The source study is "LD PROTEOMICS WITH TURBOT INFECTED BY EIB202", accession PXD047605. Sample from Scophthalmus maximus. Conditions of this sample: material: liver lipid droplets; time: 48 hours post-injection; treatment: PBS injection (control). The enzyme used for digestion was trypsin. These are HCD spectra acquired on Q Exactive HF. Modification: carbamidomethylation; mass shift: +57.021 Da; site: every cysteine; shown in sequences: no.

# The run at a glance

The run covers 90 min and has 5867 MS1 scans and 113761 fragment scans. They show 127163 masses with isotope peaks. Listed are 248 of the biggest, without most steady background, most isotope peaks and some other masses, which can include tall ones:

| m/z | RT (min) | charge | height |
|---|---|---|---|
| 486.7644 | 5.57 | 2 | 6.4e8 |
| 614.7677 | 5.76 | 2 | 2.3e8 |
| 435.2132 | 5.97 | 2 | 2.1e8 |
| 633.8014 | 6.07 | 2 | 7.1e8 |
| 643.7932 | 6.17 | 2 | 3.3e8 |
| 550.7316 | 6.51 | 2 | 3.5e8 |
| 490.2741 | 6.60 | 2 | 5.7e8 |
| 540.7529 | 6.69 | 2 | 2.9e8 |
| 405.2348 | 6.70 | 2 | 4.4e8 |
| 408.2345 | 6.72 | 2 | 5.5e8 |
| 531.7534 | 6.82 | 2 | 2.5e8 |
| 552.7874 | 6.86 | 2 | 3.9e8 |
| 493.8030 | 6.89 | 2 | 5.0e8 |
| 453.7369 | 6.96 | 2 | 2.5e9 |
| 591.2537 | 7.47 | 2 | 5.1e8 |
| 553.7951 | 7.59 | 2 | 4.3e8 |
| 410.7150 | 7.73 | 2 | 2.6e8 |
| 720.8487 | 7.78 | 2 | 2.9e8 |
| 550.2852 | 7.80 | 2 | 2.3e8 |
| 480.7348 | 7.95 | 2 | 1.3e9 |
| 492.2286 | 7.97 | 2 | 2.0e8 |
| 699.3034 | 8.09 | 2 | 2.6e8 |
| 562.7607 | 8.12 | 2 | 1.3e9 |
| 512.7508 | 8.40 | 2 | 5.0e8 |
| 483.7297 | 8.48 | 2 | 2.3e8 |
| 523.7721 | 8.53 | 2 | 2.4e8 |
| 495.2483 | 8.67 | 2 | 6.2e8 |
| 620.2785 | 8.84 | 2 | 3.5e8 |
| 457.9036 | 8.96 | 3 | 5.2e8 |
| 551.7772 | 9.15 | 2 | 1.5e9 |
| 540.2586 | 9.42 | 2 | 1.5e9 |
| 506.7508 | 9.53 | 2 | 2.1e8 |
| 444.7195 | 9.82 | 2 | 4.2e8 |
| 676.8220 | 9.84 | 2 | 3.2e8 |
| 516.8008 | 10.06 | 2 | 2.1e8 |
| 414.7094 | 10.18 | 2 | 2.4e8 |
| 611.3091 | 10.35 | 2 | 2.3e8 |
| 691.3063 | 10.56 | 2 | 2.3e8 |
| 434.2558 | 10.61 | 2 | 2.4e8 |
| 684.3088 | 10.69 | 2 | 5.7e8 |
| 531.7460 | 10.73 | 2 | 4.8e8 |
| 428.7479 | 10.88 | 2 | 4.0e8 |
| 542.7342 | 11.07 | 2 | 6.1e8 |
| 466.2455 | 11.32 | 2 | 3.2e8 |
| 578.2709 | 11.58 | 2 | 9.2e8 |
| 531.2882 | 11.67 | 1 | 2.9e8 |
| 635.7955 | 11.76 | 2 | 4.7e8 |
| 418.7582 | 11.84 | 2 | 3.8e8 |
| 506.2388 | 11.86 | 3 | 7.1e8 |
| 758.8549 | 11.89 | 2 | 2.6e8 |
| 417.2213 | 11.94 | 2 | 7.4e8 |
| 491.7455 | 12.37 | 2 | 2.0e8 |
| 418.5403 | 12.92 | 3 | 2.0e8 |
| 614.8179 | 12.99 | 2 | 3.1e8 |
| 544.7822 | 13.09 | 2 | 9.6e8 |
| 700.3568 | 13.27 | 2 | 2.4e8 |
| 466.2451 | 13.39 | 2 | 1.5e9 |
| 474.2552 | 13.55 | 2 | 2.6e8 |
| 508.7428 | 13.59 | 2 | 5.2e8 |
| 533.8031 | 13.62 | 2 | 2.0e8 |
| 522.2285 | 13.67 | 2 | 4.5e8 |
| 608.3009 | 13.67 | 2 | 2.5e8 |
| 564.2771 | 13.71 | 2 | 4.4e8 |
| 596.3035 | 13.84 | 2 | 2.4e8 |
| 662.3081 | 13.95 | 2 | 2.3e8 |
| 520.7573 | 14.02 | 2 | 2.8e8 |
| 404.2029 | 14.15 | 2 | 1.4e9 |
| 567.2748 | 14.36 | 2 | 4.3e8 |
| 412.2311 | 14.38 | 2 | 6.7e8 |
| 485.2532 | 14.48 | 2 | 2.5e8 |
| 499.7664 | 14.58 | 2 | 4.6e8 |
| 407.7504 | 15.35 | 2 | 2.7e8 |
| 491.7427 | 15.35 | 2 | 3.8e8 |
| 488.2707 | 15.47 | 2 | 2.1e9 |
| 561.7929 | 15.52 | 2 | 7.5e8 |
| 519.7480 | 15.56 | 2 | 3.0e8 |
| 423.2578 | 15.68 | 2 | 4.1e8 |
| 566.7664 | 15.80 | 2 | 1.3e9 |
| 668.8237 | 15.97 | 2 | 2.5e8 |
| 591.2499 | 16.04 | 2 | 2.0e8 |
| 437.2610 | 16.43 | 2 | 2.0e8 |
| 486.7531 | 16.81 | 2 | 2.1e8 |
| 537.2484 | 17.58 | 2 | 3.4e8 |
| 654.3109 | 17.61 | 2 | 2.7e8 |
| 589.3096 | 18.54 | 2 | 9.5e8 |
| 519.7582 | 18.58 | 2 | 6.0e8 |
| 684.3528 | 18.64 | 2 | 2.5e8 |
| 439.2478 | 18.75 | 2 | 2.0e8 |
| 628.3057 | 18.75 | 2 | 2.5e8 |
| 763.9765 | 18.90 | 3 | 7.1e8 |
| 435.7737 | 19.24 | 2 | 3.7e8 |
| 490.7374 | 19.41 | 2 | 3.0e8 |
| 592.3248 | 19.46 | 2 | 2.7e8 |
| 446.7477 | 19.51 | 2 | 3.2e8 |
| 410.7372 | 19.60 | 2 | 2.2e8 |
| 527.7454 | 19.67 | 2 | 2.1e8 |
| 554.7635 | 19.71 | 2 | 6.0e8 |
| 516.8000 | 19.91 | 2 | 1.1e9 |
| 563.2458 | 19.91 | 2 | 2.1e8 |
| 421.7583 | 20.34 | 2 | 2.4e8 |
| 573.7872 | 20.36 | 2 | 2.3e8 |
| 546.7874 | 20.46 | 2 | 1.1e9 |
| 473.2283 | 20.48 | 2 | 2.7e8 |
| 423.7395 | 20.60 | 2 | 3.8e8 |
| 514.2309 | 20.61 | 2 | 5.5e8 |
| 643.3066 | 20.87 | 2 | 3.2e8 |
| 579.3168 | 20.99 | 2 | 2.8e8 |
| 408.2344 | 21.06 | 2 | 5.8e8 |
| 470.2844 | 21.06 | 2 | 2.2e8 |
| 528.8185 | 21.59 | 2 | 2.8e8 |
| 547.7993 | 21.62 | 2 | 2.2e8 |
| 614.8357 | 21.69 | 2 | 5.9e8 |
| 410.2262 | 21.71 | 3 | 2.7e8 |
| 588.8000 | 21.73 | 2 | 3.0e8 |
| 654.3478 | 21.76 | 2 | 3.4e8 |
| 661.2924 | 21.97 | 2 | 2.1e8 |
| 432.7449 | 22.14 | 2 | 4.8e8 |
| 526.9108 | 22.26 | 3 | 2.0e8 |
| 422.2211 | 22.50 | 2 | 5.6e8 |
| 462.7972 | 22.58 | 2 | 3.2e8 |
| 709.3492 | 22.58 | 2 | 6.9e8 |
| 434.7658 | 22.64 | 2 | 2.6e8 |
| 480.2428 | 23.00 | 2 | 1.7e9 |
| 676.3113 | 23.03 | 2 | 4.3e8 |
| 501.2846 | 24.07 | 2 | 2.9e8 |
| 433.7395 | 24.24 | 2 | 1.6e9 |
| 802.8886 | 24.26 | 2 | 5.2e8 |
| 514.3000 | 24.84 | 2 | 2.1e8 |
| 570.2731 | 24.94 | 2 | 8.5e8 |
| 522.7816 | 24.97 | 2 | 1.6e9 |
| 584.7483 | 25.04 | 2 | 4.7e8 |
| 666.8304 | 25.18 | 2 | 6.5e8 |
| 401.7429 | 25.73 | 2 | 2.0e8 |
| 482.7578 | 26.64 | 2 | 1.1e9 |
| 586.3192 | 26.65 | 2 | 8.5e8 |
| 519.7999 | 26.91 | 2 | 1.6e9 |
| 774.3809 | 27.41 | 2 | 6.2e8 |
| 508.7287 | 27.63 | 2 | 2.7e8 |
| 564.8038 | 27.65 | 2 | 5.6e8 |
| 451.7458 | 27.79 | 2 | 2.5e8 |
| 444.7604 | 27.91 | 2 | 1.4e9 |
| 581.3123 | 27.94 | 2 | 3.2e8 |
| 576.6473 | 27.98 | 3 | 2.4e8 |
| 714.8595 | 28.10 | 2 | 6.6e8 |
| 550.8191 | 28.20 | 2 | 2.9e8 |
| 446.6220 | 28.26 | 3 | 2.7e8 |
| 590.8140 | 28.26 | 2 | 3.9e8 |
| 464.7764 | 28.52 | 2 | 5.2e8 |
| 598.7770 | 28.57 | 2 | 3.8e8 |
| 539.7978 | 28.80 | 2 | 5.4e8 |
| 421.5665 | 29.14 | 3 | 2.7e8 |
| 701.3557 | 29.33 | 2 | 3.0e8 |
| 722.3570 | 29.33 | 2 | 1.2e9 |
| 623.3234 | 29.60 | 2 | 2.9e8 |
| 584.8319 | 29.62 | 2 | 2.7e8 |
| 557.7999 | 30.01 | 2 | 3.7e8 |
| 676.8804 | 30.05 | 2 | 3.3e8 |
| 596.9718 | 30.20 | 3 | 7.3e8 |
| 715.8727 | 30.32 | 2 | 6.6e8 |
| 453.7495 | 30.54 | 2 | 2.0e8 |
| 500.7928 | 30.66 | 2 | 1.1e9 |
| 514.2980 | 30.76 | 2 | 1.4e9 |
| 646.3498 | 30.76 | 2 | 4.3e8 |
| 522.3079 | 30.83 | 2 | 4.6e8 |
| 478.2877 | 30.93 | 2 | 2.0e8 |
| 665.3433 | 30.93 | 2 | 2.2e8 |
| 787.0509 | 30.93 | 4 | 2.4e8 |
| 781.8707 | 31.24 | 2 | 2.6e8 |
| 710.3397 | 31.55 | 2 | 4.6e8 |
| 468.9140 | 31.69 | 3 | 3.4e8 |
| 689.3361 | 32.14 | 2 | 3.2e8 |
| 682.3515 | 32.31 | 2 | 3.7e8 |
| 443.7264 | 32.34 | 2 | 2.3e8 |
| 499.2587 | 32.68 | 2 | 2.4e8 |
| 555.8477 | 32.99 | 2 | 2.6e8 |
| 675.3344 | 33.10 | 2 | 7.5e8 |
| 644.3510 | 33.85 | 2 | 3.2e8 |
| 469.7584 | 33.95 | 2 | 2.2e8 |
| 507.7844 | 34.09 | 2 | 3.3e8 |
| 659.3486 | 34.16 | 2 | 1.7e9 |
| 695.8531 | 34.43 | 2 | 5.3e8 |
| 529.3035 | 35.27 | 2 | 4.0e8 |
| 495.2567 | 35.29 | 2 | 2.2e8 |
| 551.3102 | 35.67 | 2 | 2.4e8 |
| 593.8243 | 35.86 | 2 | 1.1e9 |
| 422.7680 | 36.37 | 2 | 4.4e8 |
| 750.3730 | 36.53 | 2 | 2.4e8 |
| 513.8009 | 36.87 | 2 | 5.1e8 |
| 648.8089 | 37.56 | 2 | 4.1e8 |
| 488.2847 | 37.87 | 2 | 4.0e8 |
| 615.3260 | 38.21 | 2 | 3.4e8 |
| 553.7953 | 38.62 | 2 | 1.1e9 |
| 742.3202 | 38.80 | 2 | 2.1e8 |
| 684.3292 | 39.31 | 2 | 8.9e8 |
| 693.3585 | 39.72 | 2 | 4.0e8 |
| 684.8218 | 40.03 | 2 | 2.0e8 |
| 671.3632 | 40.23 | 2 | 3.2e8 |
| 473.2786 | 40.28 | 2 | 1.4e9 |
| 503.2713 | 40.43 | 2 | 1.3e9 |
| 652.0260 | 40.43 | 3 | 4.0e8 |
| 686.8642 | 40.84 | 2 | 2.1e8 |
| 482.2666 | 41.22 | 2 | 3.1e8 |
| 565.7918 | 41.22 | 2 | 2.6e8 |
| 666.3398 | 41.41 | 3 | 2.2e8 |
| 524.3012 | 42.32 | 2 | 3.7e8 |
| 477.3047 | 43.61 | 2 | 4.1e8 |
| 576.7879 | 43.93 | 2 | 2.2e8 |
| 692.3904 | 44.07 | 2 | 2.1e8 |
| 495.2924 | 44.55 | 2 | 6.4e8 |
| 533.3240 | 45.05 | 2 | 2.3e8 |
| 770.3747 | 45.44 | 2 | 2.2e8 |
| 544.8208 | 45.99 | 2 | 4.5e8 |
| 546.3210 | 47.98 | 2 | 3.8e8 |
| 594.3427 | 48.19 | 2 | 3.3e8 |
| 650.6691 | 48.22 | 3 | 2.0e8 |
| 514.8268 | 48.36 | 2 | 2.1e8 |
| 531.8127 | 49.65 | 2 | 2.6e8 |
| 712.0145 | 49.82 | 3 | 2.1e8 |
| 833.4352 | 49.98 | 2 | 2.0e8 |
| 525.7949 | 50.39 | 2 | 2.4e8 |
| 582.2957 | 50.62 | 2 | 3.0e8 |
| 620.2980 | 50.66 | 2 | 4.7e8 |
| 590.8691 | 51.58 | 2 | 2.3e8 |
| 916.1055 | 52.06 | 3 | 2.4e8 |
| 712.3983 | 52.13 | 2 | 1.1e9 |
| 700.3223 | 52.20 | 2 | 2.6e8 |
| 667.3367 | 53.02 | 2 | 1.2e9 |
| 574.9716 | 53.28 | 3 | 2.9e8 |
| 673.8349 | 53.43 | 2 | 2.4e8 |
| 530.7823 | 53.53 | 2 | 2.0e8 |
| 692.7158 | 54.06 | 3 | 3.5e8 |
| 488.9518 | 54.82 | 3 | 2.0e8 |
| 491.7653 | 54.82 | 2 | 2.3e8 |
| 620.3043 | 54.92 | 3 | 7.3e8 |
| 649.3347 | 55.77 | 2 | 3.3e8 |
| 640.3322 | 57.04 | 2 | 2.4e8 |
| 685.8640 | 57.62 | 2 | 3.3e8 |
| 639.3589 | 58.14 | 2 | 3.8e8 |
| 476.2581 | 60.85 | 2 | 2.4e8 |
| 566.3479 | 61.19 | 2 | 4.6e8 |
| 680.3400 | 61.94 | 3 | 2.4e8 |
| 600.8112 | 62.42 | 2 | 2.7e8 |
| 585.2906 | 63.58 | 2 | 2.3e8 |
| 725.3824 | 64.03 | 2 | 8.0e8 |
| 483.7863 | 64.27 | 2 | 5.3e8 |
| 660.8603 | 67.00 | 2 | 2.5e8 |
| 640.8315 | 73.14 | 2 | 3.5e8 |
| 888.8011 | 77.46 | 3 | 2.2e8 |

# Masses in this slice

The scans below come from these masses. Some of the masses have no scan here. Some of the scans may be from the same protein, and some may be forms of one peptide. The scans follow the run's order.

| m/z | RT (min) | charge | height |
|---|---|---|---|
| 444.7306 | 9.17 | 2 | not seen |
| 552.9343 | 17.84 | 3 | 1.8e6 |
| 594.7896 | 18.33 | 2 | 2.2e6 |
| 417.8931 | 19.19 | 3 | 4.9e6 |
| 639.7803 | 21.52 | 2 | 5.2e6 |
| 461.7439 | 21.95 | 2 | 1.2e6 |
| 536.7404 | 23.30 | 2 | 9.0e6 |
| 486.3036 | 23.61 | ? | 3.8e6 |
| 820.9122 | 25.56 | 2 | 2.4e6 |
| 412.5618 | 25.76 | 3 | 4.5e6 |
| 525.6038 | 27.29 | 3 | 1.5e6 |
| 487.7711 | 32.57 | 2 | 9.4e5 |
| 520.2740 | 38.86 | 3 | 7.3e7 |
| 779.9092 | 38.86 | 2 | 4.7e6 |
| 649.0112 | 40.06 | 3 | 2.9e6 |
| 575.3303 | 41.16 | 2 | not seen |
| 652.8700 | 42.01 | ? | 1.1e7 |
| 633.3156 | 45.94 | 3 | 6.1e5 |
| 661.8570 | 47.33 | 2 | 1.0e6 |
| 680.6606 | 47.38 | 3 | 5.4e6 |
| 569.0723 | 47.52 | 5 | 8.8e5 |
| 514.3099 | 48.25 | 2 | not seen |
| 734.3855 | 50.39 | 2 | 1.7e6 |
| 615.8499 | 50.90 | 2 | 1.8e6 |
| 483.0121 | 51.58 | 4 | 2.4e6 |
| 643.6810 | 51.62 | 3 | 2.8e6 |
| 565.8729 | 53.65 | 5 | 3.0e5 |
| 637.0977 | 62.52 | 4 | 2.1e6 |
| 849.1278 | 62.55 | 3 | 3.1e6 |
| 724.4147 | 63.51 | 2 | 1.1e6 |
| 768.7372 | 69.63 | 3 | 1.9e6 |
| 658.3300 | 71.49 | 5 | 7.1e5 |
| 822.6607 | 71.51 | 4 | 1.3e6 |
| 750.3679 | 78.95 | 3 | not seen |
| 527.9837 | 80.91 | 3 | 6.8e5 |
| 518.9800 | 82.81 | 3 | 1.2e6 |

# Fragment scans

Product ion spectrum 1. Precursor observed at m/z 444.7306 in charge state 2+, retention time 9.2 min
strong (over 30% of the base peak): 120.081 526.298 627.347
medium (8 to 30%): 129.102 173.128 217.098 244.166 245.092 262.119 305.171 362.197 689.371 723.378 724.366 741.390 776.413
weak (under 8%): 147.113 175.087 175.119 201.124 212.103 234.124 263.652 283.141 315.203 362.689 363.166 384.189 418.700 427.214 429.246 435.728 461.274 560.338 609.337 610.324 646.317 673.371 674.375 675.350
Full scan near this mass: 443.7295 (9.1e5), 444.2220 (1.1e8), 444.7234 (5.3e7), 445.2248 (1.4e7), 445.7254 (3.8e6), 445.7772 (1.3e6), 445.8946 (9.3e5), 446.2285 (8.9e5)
Fragment annotation: 120.081 (imm. F), 129.102 (y1-18), 147.113 (y1), 212.103 (internal-PN), 234.124 (a2), 244.166 (y2), 245.092 (b2-17), 262.119 (b2), 263.652 (y5(2+)), 283.141 (internal-PNA), 305.171 (y6-18(2+)), 315.203 (y3), 362.197 (y7-18(2+)), 362.689 (y7-17(2+)), 363.166 (b3), 384.189 (internal-TPNA), 429.246 (y4), 435.728 (parent-18(2+)), 526.298 (y5), 609.337 (y6-18), 610.324 (y6-17), 627.347 (y6), 723.378 (y7-18), 724.366 (y7-17), 741.390 (y7)
Best candidate: FNTPNAPK
Match confidence: 99%
Protein: Obg-like ATPase 1 (OLA1, A0A2U9CKR4)

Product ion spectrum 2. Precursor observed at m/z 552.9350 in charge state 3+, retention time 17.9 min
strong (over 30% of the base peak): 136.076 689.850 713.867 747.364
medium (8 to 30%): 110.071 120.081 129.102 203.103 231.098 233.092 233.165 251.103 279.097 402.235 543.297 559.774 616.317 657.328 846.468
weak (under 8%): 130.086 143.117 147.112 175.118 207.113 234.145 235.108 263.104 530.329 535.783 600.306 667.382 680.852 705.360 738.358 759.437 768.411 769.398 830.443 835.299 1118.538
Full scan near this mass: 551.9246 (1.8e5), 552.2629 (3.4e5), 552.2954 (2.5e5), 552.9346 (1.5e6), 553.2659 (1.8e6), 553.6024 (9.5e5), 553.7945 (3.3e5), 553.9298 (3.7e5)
Fragment annotation: 110.071 (imm. H), 120.081 (imm. F), 129.102 (y1-18), 130.086 (y1-17), 136.076 (imm. Y), 147.112 (y1), 234.145 (y2), 235.108 (internal-DF-28), 251.103 (a2), 263.104 (internal-DF), 279.097 (b2), 402.235 (y4), 530.329 (y5), 559.774 (y9(2+)), 616.317 (y10(2+)), 667.382 (y6), 680.852 (y11-18(2+)), 689.850 (y11(2+)), 738.358 (y12-18(2+)), 747.364 (y12(2+)), 1118.538 (y9)
Best candidate: YDFLCQYHKPASK
Match confidence: 99%
Protein: Obg-like ATPase 1 (OLA1, A0A2U9CKR4)

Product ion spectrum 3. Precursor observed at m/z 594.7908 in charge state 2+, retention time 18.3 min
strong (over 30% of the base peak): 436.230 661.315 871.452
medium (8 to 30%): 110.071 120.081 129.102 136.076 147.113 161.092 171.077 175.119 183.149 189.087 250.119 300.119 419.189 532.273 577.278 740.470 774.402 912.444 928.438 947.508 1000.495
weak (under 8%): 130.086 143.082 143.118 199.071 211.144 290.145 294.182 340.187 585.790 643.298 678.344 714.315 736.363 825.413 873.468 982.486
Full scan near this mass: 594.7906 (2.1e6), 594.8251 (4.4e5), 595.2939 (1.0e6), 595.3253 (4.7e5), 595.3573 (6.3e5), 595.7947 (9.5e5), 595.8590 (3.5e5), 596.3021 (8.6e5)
Fragment annotation: 161.092 (a2), 171.077 (b2-18), 175.119 (y1), 183.149 (internal-PI-28), 189.087 (b2), 211.144 (internal-PI), 290.145 (y2), 300.119 (b3-18), 340.187 (internal-EPI), 419.189 (y3), 436.230 (y7(2+)), 532.273 (y4), 585.790 (parent-18(2+)), 661.315 (y5), 774.402 (y6), 871.452 (y7), 982.486 (y8-18), 1000.495 (y8)
Best candidate: TSEPIEIEDR
Match confidence: 99%
Protein: MIF4G domain-containing protein (LOC118319039, A0A8D3E0F4)

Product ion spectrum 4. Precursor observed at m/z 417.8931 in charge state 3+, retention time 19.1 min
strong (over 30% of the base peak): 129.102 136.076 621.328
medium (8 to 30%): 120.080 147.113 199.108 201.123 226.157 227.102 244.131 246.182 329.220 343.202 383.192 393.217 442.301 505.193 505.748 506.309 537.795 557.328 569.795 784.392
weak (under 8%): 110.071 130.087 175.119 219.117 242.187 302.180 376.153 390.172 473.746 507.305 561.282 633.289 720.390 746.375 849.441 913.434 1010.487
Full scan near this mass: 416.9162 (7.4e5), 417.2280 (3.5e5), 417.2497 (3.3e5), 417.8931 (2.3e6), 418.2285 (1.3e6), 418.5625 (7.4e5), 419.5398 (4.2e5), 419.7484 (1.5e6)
Fragment annotation: 129.102 (y1-18), 130.087 (y1-17), 136.076 (imm. Y), 147.113 (y1), 199.108 (internal-PE-28), 226.157 (internal-KP), 227.102 (internal-PE), 242.187 (b2), 246.182 (y2), 329.220 (y3-64), 376.153 (internal-DIM[+15.9949]), 393.217 (y3), 442.301 (y4-64), 473.746 (y8-64(2+)), 505.193 (internal-PEYD), 505.748 (y8(2+)), 537.795 (y9-64(2+)), 557.328 (y5-64), 561.282 (y9-17(2+)), 569.795 (y9(2+)), 621.328 (y5), 720.390 (y6-64), 746.375 (b6), 784.392 (y6), 849.441 (y7-64), 913.434 (y7), 1010.487 (y8)
Best candidate: LKPEYDIM[+15.9949]VK
Match confidence: 99%
Protein: Obg-like ATPase 1 (OLA1, A0A2U9CKR4)

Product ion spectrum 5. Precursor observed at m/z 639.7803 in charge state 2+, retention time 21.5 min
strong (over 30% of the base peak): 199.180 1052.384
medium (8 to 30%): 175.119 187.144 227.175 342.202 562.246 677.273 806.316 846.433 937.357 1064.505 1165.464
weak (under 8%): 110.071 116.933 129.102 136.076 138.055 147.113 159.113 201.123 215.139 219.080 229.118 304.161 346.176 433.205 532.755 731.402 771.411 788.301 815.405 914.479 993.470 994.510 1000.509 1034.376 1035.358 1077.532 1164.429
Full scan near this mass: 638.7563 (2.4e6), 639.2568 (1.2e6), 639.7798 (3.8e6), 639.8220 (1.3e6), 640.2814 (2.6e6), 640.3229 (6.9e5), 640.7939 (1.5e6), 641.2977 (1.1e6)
Fragment annotation: 175.119 (y1), 199.180 (a2), 201.123 (internal-LD-28), 227.175 (b2), 229.118 (internal-LD), 304.161 (y2), 342.202 (b3), 433.205 (y3), 562.246 (y4), 677.273 (y5), 788.301 (y6-18), 806.316 (y6), 937.357 (y7), 1034.376 (y8-18), 1035.358 (y8-17), 1052.384 (y8), 1165.464 (y9)
Best candidate: LLDMEDEEER
Match confidence: 99%
Protein: Obg-like ATPase 1 (OLA1, A0A2U9CKR4)

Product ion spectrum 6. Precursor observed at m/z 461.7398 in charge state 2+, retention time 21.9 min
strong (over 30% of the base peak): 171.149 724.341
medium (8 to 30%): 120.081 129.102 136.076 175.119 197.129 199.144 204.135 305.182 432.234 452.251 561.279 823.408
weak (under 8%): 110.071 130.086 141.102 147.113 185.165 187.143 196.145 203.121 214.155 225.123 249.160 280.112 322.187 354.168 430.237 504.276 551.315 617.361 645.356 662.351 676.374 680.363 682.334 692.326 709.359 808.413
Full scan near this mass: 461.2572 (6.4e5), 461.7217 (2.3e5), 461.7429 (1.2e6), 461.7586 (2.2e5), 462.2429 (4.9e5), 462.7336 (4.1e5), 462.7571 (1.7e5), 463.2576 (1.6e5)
Fragment annotation: 136.076 (imm. Y), 171.149 (a2), 175.119 (y1), 199.144 (b2), 432.234 (y3), 561.279 (y4), 724.341 (y5), 823.408 (y6)
Best candidate: VVYEAWR
Match confidence: 85%
Other contenders: something unlisted (prob. 15%)
Protein: MIF4G domain-containing protein (LOC118319039, A0A8D3E0F4)

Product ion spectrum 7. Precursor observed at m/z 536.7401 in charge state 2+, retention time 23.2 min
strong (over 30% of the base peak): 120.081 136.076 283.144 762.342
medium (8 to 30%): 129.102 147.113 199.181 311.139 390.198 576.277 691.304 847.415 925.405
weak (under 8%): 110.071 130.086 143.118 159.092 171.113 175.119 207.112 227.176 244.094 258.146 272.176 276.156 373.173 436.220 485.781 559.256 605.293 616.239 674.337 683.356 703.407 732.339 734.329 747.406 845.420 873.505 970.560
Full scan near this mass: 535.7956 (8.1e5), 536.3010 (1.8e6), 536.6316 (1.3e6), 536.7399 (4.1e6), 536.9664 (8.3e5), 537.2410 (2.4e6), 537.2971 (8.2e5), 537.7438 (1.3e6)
Fragment annotation: 120.081 (imm. F), 129.102 (y1-18), 130.086 (y1-17), 136.076 (imm. Y), 147.113 (y1), 159.092 (imm. W), 244.094 (internal-NE), 258.146 (y2-18), 276.156 (y2), 283.144 (a2), 311.139 (b2), 373.173 (y3-17), 390.198 (y3), 559.256 (y4-17), 576.277 (y4), 691.304 (y5), 762.342 (y6), 925.405 (y7)
Best candidate: FYADWNEK
Match confidence: 99%
Protein: Obg-like ATPase 1 (OLA1, A0A2U9CKR4)

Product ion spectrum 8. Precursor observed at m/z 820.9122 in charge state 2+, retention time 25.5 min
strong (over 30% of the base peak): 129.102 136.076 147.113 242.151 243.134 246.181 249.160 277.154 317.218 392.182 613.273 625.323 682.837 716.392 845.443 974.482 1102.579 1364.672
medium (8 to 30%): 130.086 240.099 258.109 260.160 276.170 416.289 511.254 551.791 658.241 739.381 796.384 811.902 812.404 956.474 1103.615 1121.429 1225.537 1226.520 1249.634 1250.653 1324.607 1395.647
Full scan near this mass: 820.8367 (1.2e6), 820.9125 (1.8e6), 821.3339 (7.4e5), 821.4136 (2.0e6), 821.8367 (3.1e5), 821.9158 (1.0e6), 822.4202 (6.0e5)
Fragment annotation: 129.102 (y1-18), 130.086 (y1-17), 136.076 (imm. Y), 147.113 (y1), 246.181 (y2), 249.160 (a2), 276.170 (internal-FK), 277.154 (b2), 317.218 (y3), 392.182 (b3), 416.289 (y4), 551.791 (y10(2+)), 613.273 (b10(2+)), 625.323 (y11(2+)), 682.837 (y12(2+)), 716.392 (y7), 739.381 (y13(2+)), 796.384 (b6), 811.902 (parent-18(2+)), 812.404 (parent-17(2+)), 845.443 (y8), 956.474 (y9-18), 974.482 (y9), 1102.579 (y10), 1225.537 (b10), 1249.634 (y11), 1324.607 (b11), 1364.672 (y12), 1395.647 (b12)
Best candidate: YIDFKEEGNEVAVK
Match confidence: 99%
Protein: Obg-like ATPase 1 (OLA1, A0A2U9CKR4)

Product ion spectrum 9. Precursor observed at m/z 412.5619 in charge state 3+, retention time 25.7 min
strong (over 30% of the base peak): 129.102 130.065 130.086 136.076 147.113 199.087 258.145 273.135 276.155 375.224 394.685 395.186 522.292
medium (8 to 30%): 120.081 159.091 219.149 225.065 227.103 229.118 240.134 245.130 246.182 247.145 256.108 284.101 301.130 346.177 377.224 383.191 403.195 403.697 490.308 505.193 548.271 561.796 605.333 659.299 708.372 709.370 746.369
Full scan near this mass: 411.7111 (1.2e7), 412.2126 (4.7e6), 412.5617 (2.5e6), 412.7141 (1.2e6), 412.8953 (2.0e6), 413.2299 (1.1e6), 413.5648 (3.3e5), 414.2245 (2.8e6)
Compared with scan 4, the neutral mass is about 15.99 Da lighter. Recurring here: that scan's b6, y1 and y2. Shifted by that mass, divided by the ion's charge: scan 4's y3 to 377.224, y5 to 605.333, y9(2+) to 561.796.
Fragment annotation: 129.102 (y1-18), 130.086 (y1-17), 136.076 (imm. Y), 147.113 (y1), 246.182 (y2), 377.224 (y3), 490.308 (y4), 505.193 (internal-PEYD), 561.796 (y9(2+)), 605.333 (y5), 746.369 (b6)
Best candidate: LKPEYDIMVK
Match confidence: 99%
Protein: Obg-like ATPase 1 (OLA1, A0A2U9CKR4)

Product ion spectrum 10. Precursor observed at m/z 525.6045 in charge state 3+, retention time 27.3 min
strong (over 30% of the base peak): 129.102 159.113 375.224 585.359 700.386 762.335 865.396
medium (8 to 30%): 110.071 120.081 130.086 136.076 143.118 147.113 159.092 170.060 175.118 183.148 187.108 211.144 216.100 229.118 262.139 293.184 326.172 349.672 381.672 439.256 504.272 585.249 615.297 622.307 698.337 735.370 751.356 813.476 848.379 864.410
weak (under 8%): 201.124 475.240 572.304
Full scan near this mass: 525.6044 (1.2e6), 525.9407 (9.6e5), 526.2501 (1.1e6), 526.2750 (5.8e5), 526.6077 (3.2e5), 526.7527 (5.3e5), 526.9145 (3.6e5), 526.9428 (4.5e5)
Fragment annotation: 129.102 (y1-18), 130.086 (y1-17), 147.113 (y1), 262.139 (y2), 293.184 (y5(2+)), 326.172 (internal-IDP), 375.224 (y3), 381.672 (b6(2+)), 439.256 (internal-IDPI), 504.272 (parent-64(3+)), 585.359 (y5), 615.297 (b5), 698.337 (b6-64), 700.386 (y6), 762.335 (b6), 813.476 (y7)
Best candidate: LKDEEM[+15.9949]IDPILDK
Match confidence: 99%
Protein: Obg-like ATPase 1 (OLA1, A0A2U9CKR4)
Further peaks fit a co-eluting peptide: SVNEFNWR [z=2] - 175.118 (y1), 187.108 (b2), 475.240 (y3), 622.307 (y4), 751.356 (y5), 865.396 (y6)

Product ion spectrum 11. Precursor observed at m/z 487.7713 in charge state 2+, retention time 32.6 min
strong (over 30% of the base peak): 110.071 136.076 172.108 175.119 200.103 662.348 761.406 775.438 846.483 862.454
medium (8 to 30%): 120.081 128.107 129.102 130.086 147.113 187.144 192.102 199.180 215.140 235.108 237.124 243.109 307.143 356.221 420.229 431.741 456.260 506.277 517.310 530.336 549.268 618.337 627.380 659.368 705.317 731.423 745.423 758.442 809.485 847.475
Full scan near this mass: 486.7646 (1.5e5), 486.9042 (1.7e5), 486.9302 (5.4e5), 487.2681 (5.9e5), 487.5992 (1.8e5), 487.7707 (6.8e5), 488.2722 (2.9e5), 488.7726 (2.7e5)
Fragment annotation: 129.102 (y1-18), 130.086 (y1-17), 147.113 (y1), 172.108 (a2), 200.103 (b2), 307.143 (y2), 356.221 (internal-LEL), 420.229 (y3), 662.348 (y5), 775.438 (y6), 846.483 (y7)
Best candidate: QALELICK
Match confidence: 90%
Protein: Cohesin subunit SA (STAG1, A0A8D3DY35)

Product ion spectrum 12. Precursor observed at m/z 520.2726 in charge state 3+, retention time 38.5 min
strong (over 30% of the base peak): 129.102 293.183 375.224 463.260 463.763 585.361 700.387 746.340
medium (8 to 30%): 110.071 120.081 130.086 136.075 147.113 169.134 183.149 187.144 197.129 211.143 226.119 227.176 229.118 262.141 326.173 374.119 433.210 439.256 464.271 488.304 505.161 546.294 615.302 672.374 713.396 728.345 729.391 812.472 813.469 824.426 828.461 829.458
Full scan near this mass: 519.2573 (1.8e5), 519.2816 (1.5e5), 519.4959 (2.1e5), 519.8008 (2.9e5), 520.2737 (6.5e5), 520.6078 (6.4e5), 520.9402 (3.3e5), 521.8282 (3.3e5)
Compared with scan 10, the neutral mass is about 16.00 Da lighter. Recurring here: that scan's b5, y1, y2, y3, y5, y5(2+), y6 and y7. Shifted by that mass: that scan's b6 to 746.340.
Fragment annotation: 129.102 (y1-18), 130.086 (y1-17), 147.113 (y1), 183.149 (internal-PI-28), 211.143 (internal-PI), 227.176 (internal-IL), 229.118 (internal-ID), 262.141 (y2), 293.183 (y5(2+)), 326.173 (internal-IDP), 374.119 (internal-DEE), 375.224 (y3), 439.256 (internal-IDPI), 488.304 (y4), 505.161 (internal-DEEM), 585.361 (y5), 615.302 (b5), 700.387 (y6), 746.340 (b6), 813.469 (y7)
Best candidate: LKDEEMIDPILDK
Match confidence: 99%
Protein: Obg-like ATPase 1 (OLA1, A0A2U9CKR4)

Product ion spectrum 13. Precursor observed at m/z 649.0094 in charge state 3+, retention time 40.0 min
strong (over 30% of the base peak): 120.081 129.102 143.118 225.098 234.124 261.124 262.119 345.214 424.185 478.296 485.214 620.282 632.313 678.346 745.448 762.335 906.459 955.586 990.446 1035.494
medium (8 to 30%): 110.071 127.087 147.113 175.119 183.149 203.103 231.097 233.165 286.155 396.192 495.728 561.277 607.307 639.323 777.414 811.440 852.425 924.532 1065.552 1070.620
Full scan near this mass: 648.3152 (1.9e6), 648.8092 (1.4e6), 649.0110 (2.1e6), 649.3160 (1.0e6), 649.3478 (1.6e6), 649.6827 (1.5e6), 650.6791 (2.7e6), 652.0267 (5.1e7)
Relative to scan 10, the neutral mass is about 370.21 Da heavier. The peaks in common include that scan's b6 and y1. Moved by the same mass, divided by the ion's charge: that scan's y3 to 745.448 (y6 here), y5 to 955.586 (y8 here), y5(2+) to 478.296 (y8(2+) here), y6 to 1070.620 (y9 here).
Fragment annotation: 129.102 (y1-18), 147.113 (y1), 478.296 (y8(2+)), 495.728 (b8(2+)), 745.448 (y6), 762.335 (b6), 852.425 (y14(2+)), 955.586 (y8), 990.446 (b8), 1070.620 (y9)
Best candidate: LKDEEM[+15.9949]IDPILDKLEK
Match confidence: 90%
Protein: Obg-like ATPase 1 (OLA1, A0A2U9CKR4)
Further peaks fit a co-eluting peptide: NFEEVAFDPTK [z=2] - 262.119 (b2), 345.214 (y3), 607.307 (y5), 678.346 (y6), 777.414 (y7), 906.459 (y8)

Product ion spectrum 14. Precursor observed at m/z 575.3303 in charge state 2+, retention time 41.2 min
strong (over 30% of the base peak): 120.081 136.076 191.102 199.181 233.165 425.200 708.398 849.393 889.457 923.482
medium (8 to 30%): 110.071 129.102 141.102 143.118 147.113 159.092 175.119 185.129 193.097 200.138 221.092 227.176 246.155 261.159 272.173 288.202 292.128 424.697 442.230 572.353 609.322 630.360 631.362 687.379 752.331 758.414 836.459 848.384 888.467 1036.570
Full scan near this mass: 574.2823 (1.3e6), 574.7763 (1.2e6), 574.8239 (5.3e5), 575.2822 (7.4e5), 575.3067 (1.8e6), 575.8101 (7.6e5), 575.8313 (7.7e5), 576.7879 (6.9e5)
Fragment annotation: 129.102 (y1-18), 136.076 (imm. Y), 147.113 (y1), 199.181 (a2), 227.176 (b2), 609.322 (y5), 708.398 (y6), 836.459 (y7), 923.482 (y8), 1036.570 (y9)
Best candidate: LLSQVEGYLK
Match confidence: 95%
Protein: MIF4G domain-containing protein (LOC118319039, A0A8D3E0F4)

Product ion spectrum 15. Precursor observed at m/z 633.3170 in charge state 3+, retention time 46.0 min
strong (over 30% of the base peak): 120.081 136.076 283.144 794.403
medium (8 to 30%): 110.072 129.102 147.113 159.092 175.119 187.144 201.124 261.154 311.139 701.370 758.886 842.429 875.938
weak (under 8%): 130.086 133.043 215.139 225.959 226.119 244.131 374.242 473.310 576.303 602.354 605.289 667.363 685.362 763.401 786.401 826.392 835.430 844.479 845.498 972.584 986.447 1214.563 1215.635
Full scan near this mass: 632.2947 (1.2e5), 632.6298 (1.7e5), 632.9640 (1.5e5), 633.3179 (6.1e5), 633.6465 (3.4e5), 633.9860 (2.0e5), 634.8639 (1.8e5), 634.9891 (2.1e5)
Fragment annotation: 120.081 (imm. F), 129.102 (y1-18), 130.086 (y1-17), 136.076 (imm. Y), 147.113 (y1), 159.092 (imm. W), 244.131 (y2-17), 261.154 (y2), 283.144 (a2), 311.139 (b2), 374.242 (y3), 473.310 (y4), 602.354 (y5), 701.370 (y11(2+)), 758.886 (y12(2+)), 794.403 (y13(2+)), 844.479 (y7), 875.938 (y14(2+)), 972.584 (y8)
Best candidate: FYADWNEKEIEVLNK
Match confidence: 99%
Protein: Obg-like ATPase 1 (OLA1, A0A2U9CKR4)

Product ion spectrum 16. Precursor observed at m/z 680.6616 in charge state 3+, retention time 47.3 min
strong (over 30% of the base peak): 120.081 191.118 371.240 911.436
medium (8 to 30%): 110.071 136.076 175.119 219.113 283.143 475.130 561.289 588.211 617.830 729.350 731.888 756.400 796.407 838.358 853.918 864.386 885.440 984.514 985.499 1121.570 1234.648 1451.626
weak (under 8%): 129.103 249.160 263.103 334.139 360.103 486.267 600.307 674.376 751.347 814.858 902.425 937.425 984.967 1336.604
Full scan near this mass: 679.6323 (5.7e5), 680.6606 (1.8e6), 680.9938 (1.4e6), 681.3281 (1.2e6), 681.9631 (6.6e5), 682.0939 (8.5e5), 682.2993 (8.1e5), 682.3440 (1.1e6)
Fragment annotation: 110.071 (imm. H), 120.081 (imm. F), 175.119 (y1), 191.118 (a2), 219.113 (b2), 263.103 (internal-FD), 334.139 (b3), 360.103 (internal-DDE), 371.240 (y3), 475.130 (internal-DDED), 486.267 (y4), 561.289 (y10(2+)), 617.830 (y11(2+)), 674.376 (y12(2+)), 731.888 (y13(2+)), 756.400 (y7), 796.407 (y14(2+)), 853.918 (y15(2+)), 885.440 (y8), 902.425 (y16-18(2+)), 911.436 (y16(2+)), 984.514 (y9), 984.967 (y17(2+)), 1121.570 (y10), 1234.648 (y11)
Best candidate: AFDDEDIIHVEGNVDPVR
Match confidence: 99%
Protein: Obg-like ATPase 1 (OLA1, A0A2U9CKR4)

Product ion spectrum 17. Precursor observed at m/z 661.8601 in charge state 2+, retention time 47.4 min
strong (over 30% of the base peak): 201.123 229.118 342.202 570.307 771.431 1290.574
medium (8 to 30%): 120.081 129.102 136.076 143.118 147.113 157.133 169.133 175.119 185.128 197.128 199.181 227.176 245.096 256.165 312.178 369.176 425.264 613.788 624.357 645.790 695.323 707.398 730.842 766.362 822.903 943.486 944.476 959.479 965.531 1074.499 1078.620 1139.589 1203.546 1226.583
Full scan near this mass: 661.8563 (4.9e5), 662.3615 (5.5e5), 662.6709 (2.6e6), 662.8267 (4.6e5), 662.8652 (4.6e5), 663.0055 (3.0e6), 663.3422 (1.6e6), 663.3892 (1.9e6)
Fragment annotation: 129.102 (y1-18), 136.076 (imm. Y), 147.113 (y1), 245.096 (b2), 943.486 (b8-17), 965.531 (y8), 1078.620 (y9)
Best candidate: PM[+15.9949]IYLVNLSEK
Match confidence: 40%
Other contenders: something unlisted (prob. 60%)
Protein: Obg-like ATPase 1 (OLA1, A0A2U9CKR4), if the peptide is right

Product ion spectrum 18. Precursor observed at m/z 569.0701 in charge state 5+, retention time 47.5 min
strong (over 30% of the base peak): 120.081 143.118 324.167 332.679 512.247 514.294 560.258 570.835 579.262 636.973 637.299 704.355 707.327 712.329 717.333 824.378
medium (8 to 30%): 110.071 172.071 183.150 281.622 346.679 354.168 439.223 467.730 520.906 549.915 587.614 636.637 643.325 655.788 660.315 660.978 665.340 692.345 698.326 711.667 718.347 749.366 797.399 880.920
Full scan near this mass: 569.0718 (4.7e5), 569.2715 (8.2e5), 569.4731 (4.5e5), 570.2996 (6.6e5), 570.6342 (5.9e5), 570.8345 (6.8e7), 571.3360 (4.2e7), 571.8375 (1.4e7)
Fragment annotation: 110.071 (imm. H), 120.081 (imm. F), 172.071 (internal-GN), 281.622 (b7-17(2+)), 346.679 (b8(2+)), 354.168 (y5(2+)), 439.223 (y7(2+)), 467.730 (b11(2+)), 520.906 (y13(3+)), 549.915 (y14(3+)), 560.258 (y4), 579.262 (b7), 587.614 (y15(3+)), 636.637 (y16(3+)), 636.973 (y16(3+) M+1), 655.788 (y11(2+)), 660.315 (y17(3+)), 692.345 (b8), 698.326 (y18(3+)), 707.327 (y5), 712.329 (y12(2+)), 717.333 (y19(3+)), 749.366 (b9), 824.378 (y14(2+)), 880.920 (y15(2+))
Best candidate: GAHAGQGLGNAFLSHISACDGIFHM[+15.9949]TR
Match confidence: 99%
Protein: Obg-like ATPase 1 (OLA1, A0A2U9CKR4)

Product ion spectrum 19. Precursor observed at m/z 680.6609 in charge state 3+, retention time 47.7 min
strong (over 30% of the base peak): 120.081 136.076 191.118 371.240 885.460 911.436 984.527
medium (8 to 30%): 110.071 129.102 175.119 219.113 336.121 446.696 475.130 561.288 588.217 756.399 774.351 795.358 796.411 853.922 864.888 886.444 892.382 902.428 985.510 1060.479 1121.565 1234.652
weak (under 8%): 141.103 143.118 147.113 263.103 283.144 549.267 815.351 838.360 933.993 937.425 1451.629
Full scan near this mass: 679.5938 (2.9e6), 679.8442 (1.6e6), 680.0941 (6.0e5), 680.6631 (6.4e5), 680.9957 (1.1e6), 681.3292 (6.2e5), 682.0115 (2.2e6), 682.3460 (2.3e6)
The same precursor as scan 16 and at about the same time. The peaks in common include scan 16's y3, y7, y10, y10(2+), y11, y14(2+), y15(2+) and y16(2+).
Fragment annotation: 110.071 (imm. H), 120.081 (imm. F), 175.119 (y1), 191.118 (a2), 219.113 (b2), 263.103 (internal-FD), 371.240 (y3), 475.130 (internal-DDED), 561.288 (y10(2+)), 756.399 (y7), 796.411 (y14(2+)), 853.922 (y15(2+)), 902.428 (y16-18(2+)), 911.436 (y16(2+)), 1121.565 (y10), 1234.652 (y11)
Best candidate: AFDDEDIIHVEGNVDPVR
Match confidence: 99%
Protein: Obg-like ATPase 1 (OLA1, A0A2U9CKR4)

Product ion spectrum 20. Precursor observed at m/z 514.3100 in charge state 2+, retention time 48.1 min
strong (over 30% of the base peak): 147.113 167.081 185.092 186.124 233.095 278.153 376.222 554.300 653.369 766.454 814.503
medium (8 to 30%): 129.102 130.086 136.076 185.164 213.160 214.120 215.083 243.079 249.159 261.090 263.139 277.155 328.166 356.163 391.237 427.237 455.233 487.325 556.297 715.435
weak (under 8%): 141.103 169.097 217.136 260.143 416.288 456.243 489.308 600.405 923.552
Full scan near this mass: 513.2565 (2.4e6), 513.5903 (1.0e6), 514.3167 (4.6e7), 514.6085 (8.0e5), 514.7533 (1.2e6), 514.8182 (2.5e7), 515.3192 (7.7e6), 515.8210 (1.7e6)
Fragment annotation: 129.102 (y1-18), 130.086 (y1-17), 147.113 (y1), 186.124 (a2), 214.120 (b2), 416.288 (y4), 487.325 (y5), 600.405 (y6), 715.435 (y7), 814.503 (y8)
Best candidate: NVVDIAGLVK
Match confidence: 99%
Protein: Obg-like ATPase 1 (OLA1, A0A2U9CKR4)

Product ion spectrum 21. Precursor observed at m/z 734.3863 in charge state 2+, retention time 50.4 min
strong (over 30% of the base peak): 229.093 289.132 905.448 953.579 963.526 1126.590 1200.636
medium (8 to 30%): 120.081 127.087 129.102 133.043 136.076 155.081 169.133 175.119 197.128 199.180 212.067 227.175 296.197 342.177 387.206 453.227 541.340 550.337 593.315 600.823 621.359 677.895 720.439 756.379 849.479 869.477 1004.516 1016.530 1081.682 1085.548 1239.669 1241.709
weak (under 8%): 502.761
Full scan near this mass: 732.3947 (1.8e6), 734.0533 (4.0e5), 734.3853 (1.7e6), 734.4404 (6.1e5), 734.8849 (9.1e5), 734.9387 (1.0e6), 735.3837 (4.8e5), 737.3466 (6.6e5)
Fragment annotation: 136.076 (imm. Y), 175.119 (y1), 212.067 (b2-17), 229.093 (b2), 342.177 (b3), 550.337 (y4), 720.439 (y6), 849.479 (y7), 963.526 (y8), 1126.590 (y9), 1239.669 (y10)
Best candidate: NNLYNEAVYLVR
Match confidence: 99%
Protein: MIF4G domain-containing protein (LOC118319039, A0A8D3E0F4)

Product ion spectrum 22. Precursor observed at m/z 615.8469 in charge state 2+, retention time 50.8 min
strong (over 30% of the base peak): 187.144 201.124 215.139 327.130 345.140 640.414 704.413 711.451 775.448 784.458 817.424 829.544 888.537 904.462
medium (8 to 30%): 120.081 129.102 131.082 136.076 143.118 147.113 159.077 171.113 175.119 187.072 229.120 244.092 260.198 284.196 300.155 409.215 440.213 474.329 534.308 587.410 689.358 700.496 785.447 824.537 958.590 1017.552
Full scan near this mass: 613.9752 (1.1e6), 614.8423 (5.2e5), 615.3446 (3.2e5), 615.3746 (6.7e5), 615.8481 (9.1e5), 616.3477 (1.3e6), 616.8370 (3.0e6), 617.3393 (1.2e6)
Fragment annotation: 129.102 (y1-18), 131.082 (a2), 147.113 (y1), 159.077 (b2), 260.198 (y2), 474.329 (y4), 587.410 (y5), 700.496 (y6), 829.544 (y7), 958.590 (y8)
Best candidate: ASNEEILTILK
Match confidence: 90%
Protein: MIF4G domain-containing protein (LOC118319039, A0A8D3E0F4)
Further peaks fit a co-eluting peptide: DAGTIAGLIVM[+15.9949]R [z=2] - 175.119 (y1), 187.072 (b2), 244.092 (b3), 345.140 (b4), 534.308 (y4), 704.413 (y6), 775.448 (y7), 888.537 (y8)

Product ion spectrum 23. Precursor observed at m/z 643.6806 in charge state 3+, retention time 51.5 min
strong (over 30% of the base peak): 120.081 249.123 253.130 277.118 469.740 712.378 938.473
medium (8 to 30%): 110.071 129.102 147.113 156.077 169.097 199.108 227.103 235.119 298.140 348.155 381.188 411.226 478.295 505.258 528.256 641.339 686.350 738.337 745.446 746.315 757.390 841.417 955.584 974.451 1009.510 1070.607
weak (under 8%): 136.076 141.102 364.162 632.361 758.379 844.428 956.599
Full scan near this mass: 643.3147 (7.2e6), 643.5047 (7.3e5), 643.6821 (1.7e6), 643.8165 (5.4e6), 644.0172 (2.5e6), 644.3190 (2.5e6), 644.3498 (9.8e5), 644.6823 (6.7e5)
Compared with scan 13, this peptide measures about 15.99 Da lighter. The peaks in common include that scan's y1, y6, y8, y8(2+) and y9. Shifted by that mass, divided by the ion's charge: scan 13's b8 to 974.451, y14(2+) to 844.428.
Fragment annotation: 129.102 (y1-18), 147.113 (y1), 235.119 (b4-17(2+)), 478.295 (y8(2+)), 632.361 (y5), 745.446 (y6), 841.417 (b7-18), 844.428 (y14(2+)), 955.584 (y8), 974.451 (b8), 1070.607 (y9)
Best candidate: LKDEEMIDPILDKLEK
Match confidence: 90%
Protein: Obg-like ATPase 1 (OLA1, A0A2U9CKR4)

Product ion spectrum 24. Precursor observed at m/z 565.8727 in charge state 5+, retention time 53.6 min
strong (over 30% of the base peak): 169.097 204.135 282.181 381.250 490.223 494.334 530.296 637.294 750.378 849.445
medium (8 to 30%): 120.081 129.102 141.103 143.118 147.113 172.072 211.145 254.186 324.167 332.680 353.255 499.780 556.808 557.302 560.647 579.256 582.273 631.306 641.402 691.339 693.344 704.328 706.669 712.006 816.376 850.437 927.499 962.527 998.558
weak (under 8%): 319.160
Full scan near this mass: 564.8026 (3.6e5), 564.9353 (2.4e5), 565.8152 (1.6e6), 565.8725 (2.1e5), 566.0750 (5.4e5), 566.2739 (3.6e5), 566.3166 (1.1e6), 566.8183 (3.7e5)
Relative to scan 18, the neutral mass is about 15.99 Da lighter. Recurring here: that scan's b7. Shifted by that mass, divided by the ion's charge: that scan's y5 to 691.339, y12(2+) to 704.328, y14(2+) to 816.376, y15(3+) to 582.273, y16(3+) to 631.306.
Fragment annotation: 120.081 (imm. F), 579.256 (b7), 582.273 (y15(3+)), 631.306 (y16(3+)), 691.339 (y5), 704.328 (y12(2+)), 712.006 (y19(3+)), 816.376 (y14(2+))
Best candidate: GAHAGQGLGNAFLSHISACDGIFHMTR
Match confidence: 90%
Protein: Obg-like ATPase 1 (OLA1, A0A2U9CKR4)

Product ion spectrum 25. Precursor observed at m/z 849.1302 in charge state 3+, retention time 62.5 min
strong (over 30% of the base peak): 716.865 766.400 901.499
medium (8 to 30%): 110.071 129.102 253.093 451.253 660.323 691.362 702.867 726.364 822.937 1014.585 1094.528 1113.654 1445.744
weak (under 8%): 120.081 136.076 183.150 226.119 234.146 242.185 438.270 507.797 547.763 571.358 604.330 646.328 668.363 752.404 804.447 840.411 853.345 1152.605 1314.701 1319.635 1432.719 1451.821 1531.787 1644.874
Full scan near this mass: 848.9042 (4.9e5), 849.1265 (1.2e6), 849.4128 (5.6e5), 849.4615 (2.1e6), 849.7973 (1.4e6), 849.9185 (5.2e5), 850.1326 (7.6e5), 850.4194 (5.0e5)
Fragment annotation: 110.071 (imm. H), 129.102 (y1-18), 226.119 (internal-PGA), 234.146 (y2), 242.185 (b2), 253.093 (internal-HD), 438.270 (internal-PGALV), 451.253 (y9(2+)), 507.797 (y10(2+)), 547.763 (b9(2+)), 604.330 (y6), 660.323 (b12(2+)), 691.362 (y7), 716.865 (b13(2+)), 766.400 (b14(2+)), 804.447 (y8), 822.937 (b15(2+)), 901.499 (y9), 1014.585 (y10), 1094.528 (b9), 1113.654 (y11), 1152.605 (y22(2+)), 1319.635 (b12), 1432.719 (b13), 1531.787 (b14), 1644.874 (b15)
Best candidate: IKEWVDAHDPGALVIPLSGALESK
Match confidence: 90%
Protein: Obg-like ATPase 1 (OLA1, A0A2U9CKR4)

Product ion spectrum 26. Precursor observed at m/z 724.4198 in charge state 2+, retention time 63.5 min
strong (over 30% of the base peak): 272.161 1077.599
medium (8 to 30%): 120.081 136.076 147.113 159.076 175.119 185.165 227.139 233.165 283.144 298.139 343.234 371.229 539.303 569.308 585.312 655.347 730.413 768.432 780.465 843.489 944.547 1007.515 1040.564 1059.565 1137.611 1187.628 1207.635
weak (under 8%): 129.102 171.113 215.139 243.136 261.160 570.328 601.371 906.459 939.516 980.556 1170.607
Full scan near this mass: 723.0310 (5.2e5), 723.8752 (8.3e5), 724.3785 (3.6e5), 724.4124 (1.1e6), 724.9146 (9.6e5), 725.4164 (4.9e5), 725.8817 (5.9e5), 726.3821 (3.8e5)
Fragment annotation: 120.081 (imm. F), 129.102 (y1-18), 136.076 (imm. Y), 147.113 (y1), 159.076 (b2), 233.165 (internal-IF-28), 261.160 (internal-IF), 272.161 (b3), 298.139 (internal-PAE), 343.234 (a4), 371.229 (b4), 539.303 (y9(2+)), 570.328 (y4), 655.347 (internal-PAEPIF), 780.465 (y6), 1077.599 (y9)
Best candidate: SALVPAEPIFIYK
Match confidence: 90%
Protein: MIF4G domain-containing protein (LOC118319039, A0A8D3E0F4)

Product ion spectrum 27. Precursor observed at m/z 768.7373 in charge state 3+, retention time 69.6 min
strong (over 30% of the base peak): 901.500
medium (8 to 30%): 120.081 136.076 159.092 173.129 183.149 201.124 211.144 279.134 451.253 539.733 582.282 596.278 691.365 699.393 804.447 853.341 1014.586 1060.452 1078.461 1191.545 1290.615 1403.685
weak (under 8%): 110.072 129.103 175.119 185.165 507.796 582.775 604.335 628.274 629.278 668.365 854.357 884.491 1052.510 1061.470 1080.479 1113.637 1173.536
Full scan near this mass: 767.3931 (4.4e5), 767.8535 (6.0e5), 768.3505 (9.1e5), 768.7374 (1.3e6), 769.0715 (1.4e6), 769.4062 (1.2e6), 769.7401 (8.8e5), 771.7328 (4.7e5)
Against scan 25, this peptide measures about 241.18 Da lighter. Shared peaks include scan 25's y6, y7, y8, y9, y9(2+), y10, y10(2+) and y11. Shifted by that mass, divided by the ion's charge: scan 25's b9 to 853.341 (b7 here), b12 to 1078.461 (b10 here), b12(2+) to 539.733 (b10(2+) here), b13 to 1191.545 (b11 here), b13(2+) to 596.278 (b11(2+) here).
Fragment annotation: 110.072 (imm. H), 129.103 (y1-18), 159.092 (imm. W), 173.129 (internal-LS-28), 183.149 (internal-IP-28), 201.124 (internal-LS), 211.144 (internal-IP), 451.253 (y9(2+)), 507.796 (y10(2+)), 539.733 (b10(2+)), 596.278 (b11(2+)), 604.335 (y6), 691.365 (y7), 804.447 (y8), 853.341 (b7), 901.500 (y9), 1014.586 (y10), 1060.452 (b10-18), 1078.461 (b10), 1113.637 (y11), 1173.536 (b11-18), 1191.545 (b11), 1290.615 (b12), 1403.685 (b13)
Best candidate: EWVDAHDPGALVIPLSGALESK
Match confidence: 90%
Protein: Obg-like ATPase 1 (OLA1, A0A2U9CKR4)

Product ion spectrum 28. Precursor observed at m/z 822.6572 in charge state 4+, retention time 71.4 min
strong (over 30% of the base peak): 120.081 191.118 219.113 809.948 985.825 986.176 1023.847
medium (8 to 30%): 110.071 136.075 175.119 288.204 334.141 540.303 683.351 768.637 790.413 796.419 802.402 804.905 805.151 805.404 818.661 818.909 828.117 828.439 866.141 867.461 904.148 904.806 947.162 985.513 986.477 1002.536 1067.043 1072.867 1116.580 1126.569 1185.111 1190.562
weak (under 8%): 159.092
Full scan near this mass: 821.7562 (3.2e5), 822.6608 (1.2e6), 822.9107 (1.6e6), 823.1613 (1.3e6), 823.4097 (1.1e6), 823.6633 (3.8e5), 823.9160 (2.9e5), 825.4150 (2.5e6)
Against scan 16, the neutral mass is about 1247.64 Da heavier. Shared peaks include that scan's b2, b3 and y1. Moved by the same mass, divided by the ion's charge: scan 16's y10(2+) to 1185.111 (y20(2+) here).
Fragment annotation: 110.071 (imm. H), 120.081 (imm. F), 175.119 (y1), 191.118 (a2), 219.113 (b2), 288.204 (y2), 334.141 (b3), 540.303 (y13(3+)), 683.351 (y5), 790.413 (y20(3+)), 796.419 (y6), 804.905 (y27(4+)), 805.151 (y27(4+) M+1), 805.404 (y27(4+) M+2), 809.948 (y13(2+)), 828.117 (y21(3+)), 867.461 (y14(2+)), 904.148 (y23(3+)), 947.162 (y24(3+)), 985.513 (y25(3+)), 1002.536 (y17(2+)), 1023.847 (y26(3+)), 1067.043 (y18(2+)), 1072.867 (y27(3+)), 1116.580 (y19(2+)), 1185.111 (y20(2+))
Best candidate: AFDDEDIIHVEGNVDPVRDIEIIHEELR
Match confidence: 99%
Protein: Obg-like ATPase 1 (OLA1, A0A2U9CKR4)

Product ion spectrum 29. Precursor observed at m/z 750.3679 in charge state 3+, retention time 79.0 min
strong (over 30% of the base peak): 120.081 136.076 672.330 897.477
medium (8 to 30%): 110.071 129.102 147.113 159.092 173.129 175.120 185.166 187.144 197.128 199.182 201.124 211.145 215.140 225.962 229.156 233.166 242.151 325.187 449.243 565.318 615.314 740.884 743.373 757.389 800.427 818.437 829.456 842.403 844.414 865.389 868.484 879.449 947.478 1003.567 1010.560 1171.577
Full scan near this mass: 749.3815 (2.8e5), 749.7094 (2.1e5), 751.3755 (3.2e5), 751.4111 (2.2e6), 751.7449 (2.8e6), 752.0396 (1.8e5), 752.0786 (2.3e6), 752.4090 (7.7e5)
Fragment annotation: 120.081 (imm. F), 136.076 (imm. Y), 175.120 (y1), 615.314 (y5), 672.330 (y6), 743.373 (y7), 800.427 (b8-18), 818.437 (b8), 844.414 (y8), 947.478 (b9)
Best candidate: TGYAALQLEYFFTAGPDEVR as its M+1 isotope
Match confidence: 90%
Protein: Obg-like ATPase 1 (OLA1, A0A2U9CKR4)

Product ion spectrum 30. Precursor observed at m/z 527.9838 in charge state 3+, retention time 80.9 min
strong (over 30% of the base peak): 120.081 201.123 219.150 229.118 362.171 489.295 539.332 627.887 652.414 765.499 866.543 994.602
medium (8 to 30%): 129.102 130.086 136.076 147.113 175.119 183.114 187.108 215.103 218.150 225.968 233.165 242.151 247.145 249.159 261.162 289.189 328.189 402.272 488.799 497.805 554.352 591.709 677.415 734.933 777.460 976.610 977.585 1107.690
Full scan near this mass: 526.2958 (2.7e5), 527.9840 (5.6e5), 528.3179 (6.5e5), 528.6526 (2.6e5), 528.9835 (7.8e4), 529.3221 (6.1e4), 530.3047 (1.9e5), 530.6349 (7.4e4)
Fragment annotation: 120.081 (imm. F), 129.102 (y1-18), 130.086 (y1-17), 147.113 (y1), 187.108 (internal-DV-28), 201.123 (a2), 215.103 (internal-DV), 218.150 (y2), 219.150 (internal-VF-28), 229.118 (b2), 233.165 (internal-FL-28), 242.151 (internal-LQ), 247.145 (internal-VF), 261.162 (internal-FL), 289.189 (y3), 328.189 (b3), 362.171 (internal-DVF), 402.272 (y4), 488.799 (y9-18(2+)), 489.295 (y9-17(2+)), 497.805 (y9(2+)), 539.332 (y5), 554.352 (y10(2+)), 627.887 (y11(2+)), 652.414 (y6), 677.415 (y12(2+)), 734.933 (y13(2+)), 765.499 (y7), 866.543 (y8), 976.610 (y9-18), 977.585 (y9-17), 994.602 (y9), 1107.690 (y10)
Best candidate: IDVFLQTLLHLAAK
Match confidence: 99%
Protein: MIF4G domain-containing protein (LOC118319039, A0A8D3E0F4)

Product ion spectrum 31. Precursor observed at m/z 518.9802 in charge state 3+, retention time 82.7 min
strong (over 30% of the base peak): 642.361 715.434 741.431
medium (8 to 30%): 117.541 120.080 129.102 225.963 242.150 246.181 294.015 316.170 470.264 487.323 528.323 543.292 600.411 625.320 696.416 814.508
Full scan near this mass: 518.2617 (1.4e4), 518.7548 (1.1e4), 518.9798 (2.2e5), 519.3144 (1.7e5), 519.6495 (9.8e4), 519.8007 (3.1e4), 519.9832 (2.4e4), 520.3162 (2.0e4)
Against scan 20, this peptide measures about 527.31 Da heavier. Recurring here: scan 20's y5, y6, y7 and y8. Shifted by that mass: scan 20's b2 to 741.431 (b7 here).
Fragment annotation: 120.080 (imm. F), 129.102 (y1-18), 242.150 (internal-IAG), 246.181 (y2), 487.323 (y5), 528.323 (b5), 543.292 (internal-PAFLN), 600.411 (y6), 642.361 (b6), 715.434 (y7), 741.431 (b7), 814.508 (y8)
Best candidate: VPAFLNVVDIAGLVK
Match confidence: 99%
Protein: Obg-like ATPase 1 (OLA1, A0A2U9CKR4)

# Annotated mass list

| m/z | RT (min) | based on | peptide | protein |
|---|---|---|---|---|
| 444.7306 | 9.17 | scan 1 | FNTPNAPK | OLA1 |
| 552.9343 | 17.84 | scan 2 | YDFLCQYHKPASK | OLA1 |
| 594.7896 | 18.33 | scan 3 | TSEPIEIEDR | MIF4G domain-containing protein (A0A8D3E0F4) |
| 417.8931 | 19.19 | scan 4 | LKPEYDIM[+15.9949]VK | OLA1 |
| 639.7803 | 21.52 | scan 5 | LLDMEDEEER | OLA1 |
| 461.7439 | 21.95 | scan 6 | VVYEAWR | MIF4G domain-containing protein (A0A8D3E0F4) |
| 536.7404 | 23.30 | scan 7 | FYADWNEK | OLA1 |
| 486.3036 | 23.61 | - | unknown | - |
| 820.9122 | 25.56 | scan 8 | YIDFKEEGNEVAVK | OLA1 |
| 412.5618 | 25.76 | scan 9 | LKPEYDIMVK | OLA1 |
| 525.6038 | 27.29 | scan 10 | LKDEEM[+15.9949]IDPILDK | OLA1 |
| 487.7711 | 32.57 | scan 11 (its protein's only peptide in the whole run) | QALELICK | STAG1 (rests on one peptide) |
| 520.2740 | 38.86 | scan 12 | LKDEEMIDPILDK | OLA1 |
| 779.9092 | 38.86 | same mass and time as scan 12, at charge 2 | LKDEEMIDPILDK | OLA1 |
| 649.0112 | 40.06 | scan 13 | LKDEEM[+15.9949]IDPILDKLEK | OLA1 |
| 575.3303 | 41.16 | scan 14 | LLSQVEGYLK | MIF4G domain-containing protein (A0A8D3E0F4) |
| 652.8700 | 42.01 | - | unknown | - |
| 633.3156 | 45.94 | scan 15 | FYADWNEKEIEVLNK | OLA1 |
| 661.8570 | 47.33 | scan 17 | PM[+15.9949]IYLVNLSEK (only a guess) | OLA1, if the peptide is right |
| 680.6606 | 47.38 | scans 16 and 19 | AFDDEDIIHVEGNVDPVR | OLA1 |
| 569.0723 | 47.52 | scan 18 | GAHAGQGLGNAFLSHISACDGIFHM[+15.9949]TR | OLA1 |
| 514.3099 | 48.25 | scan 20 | NVVDIAGLVK | OLA1 |
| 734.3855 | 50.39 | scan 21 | NNLYNEAVYLVR | MIF4G domain-containing protein (A0A8D3E0F4) |
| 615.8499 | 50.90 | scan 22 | ASNEEILTILK | MIF4G domain-containing protein (A0A8D3E0F4) |
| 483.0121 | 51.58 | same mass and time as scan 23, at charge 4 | LKDEEMIDPILDKLEK | OLA1 |
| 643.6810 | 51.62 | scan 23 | LKDEEMIDPILDKLEK | OLA1 |
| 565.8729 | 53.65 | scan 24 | GAHAGQGLGNAFLSHISACDGIFHMTR | OLA1 |
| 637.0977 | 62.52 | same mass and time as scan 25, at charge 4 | IKEWVDAHDPGALVIPLSGALESK | OLA1 |
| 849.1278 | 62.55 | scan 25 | IKEWVDAHDPGALVIPLSGALESK | OLA1 |
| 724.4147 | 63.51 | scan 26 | SALVPAEPIFIYK | MIF4G domain-containing protein (A0A8D3E0F4) |
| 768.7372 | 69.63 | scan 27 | EWVDAHDPGALVIPLSGALESK | OLA1 |
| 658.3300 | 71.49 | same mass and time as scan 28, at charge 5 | AFDDEDIIHVEGNVDPVRDIEIIHEELR | OLA1 |
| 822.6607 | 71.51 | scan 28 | AFDDEDIIHVEGNVDPVRDIEIIHEELR | OLA1 |
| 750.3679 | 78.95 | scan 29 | TGYAALQLEYFFTAGPDEVR as its M+1 isotope | OLA1 |
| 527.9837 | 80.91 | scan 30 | IDVFLQTLLHLAAK | MIF4G domain-containing protein (A0A8D3E0F4) |
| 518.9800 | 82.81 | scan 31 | VPAFLNVVDIAGLVK | OLA1 |

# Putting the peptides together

- Scans 1, 2, 4, 5, 7, 8, 9, 10, 12, 13, 15, 16, 18, 19, 20, 23, 24, 25, 27, 28, 29 and 31: 17 peptides of Obg-like ATPase 1 (OLA1, A0A2U9CKR4). These scans cover residues 105-203, 213-222, 236-250, 281-314, 333-352, 385-398 and 422-429 of its 431 residues. Scan 17 may belong here too.
- Scans 3, 6, 14, 21, 22, 26 and 30: 7 peptides of MIF4G domain-containing protein (LOC118319039, A0A8D3E0F4). These scans cover residues 94-103, 191-202, 268-277, 547-559, 585-595, 617-630 and 662-668 of its 862 residues.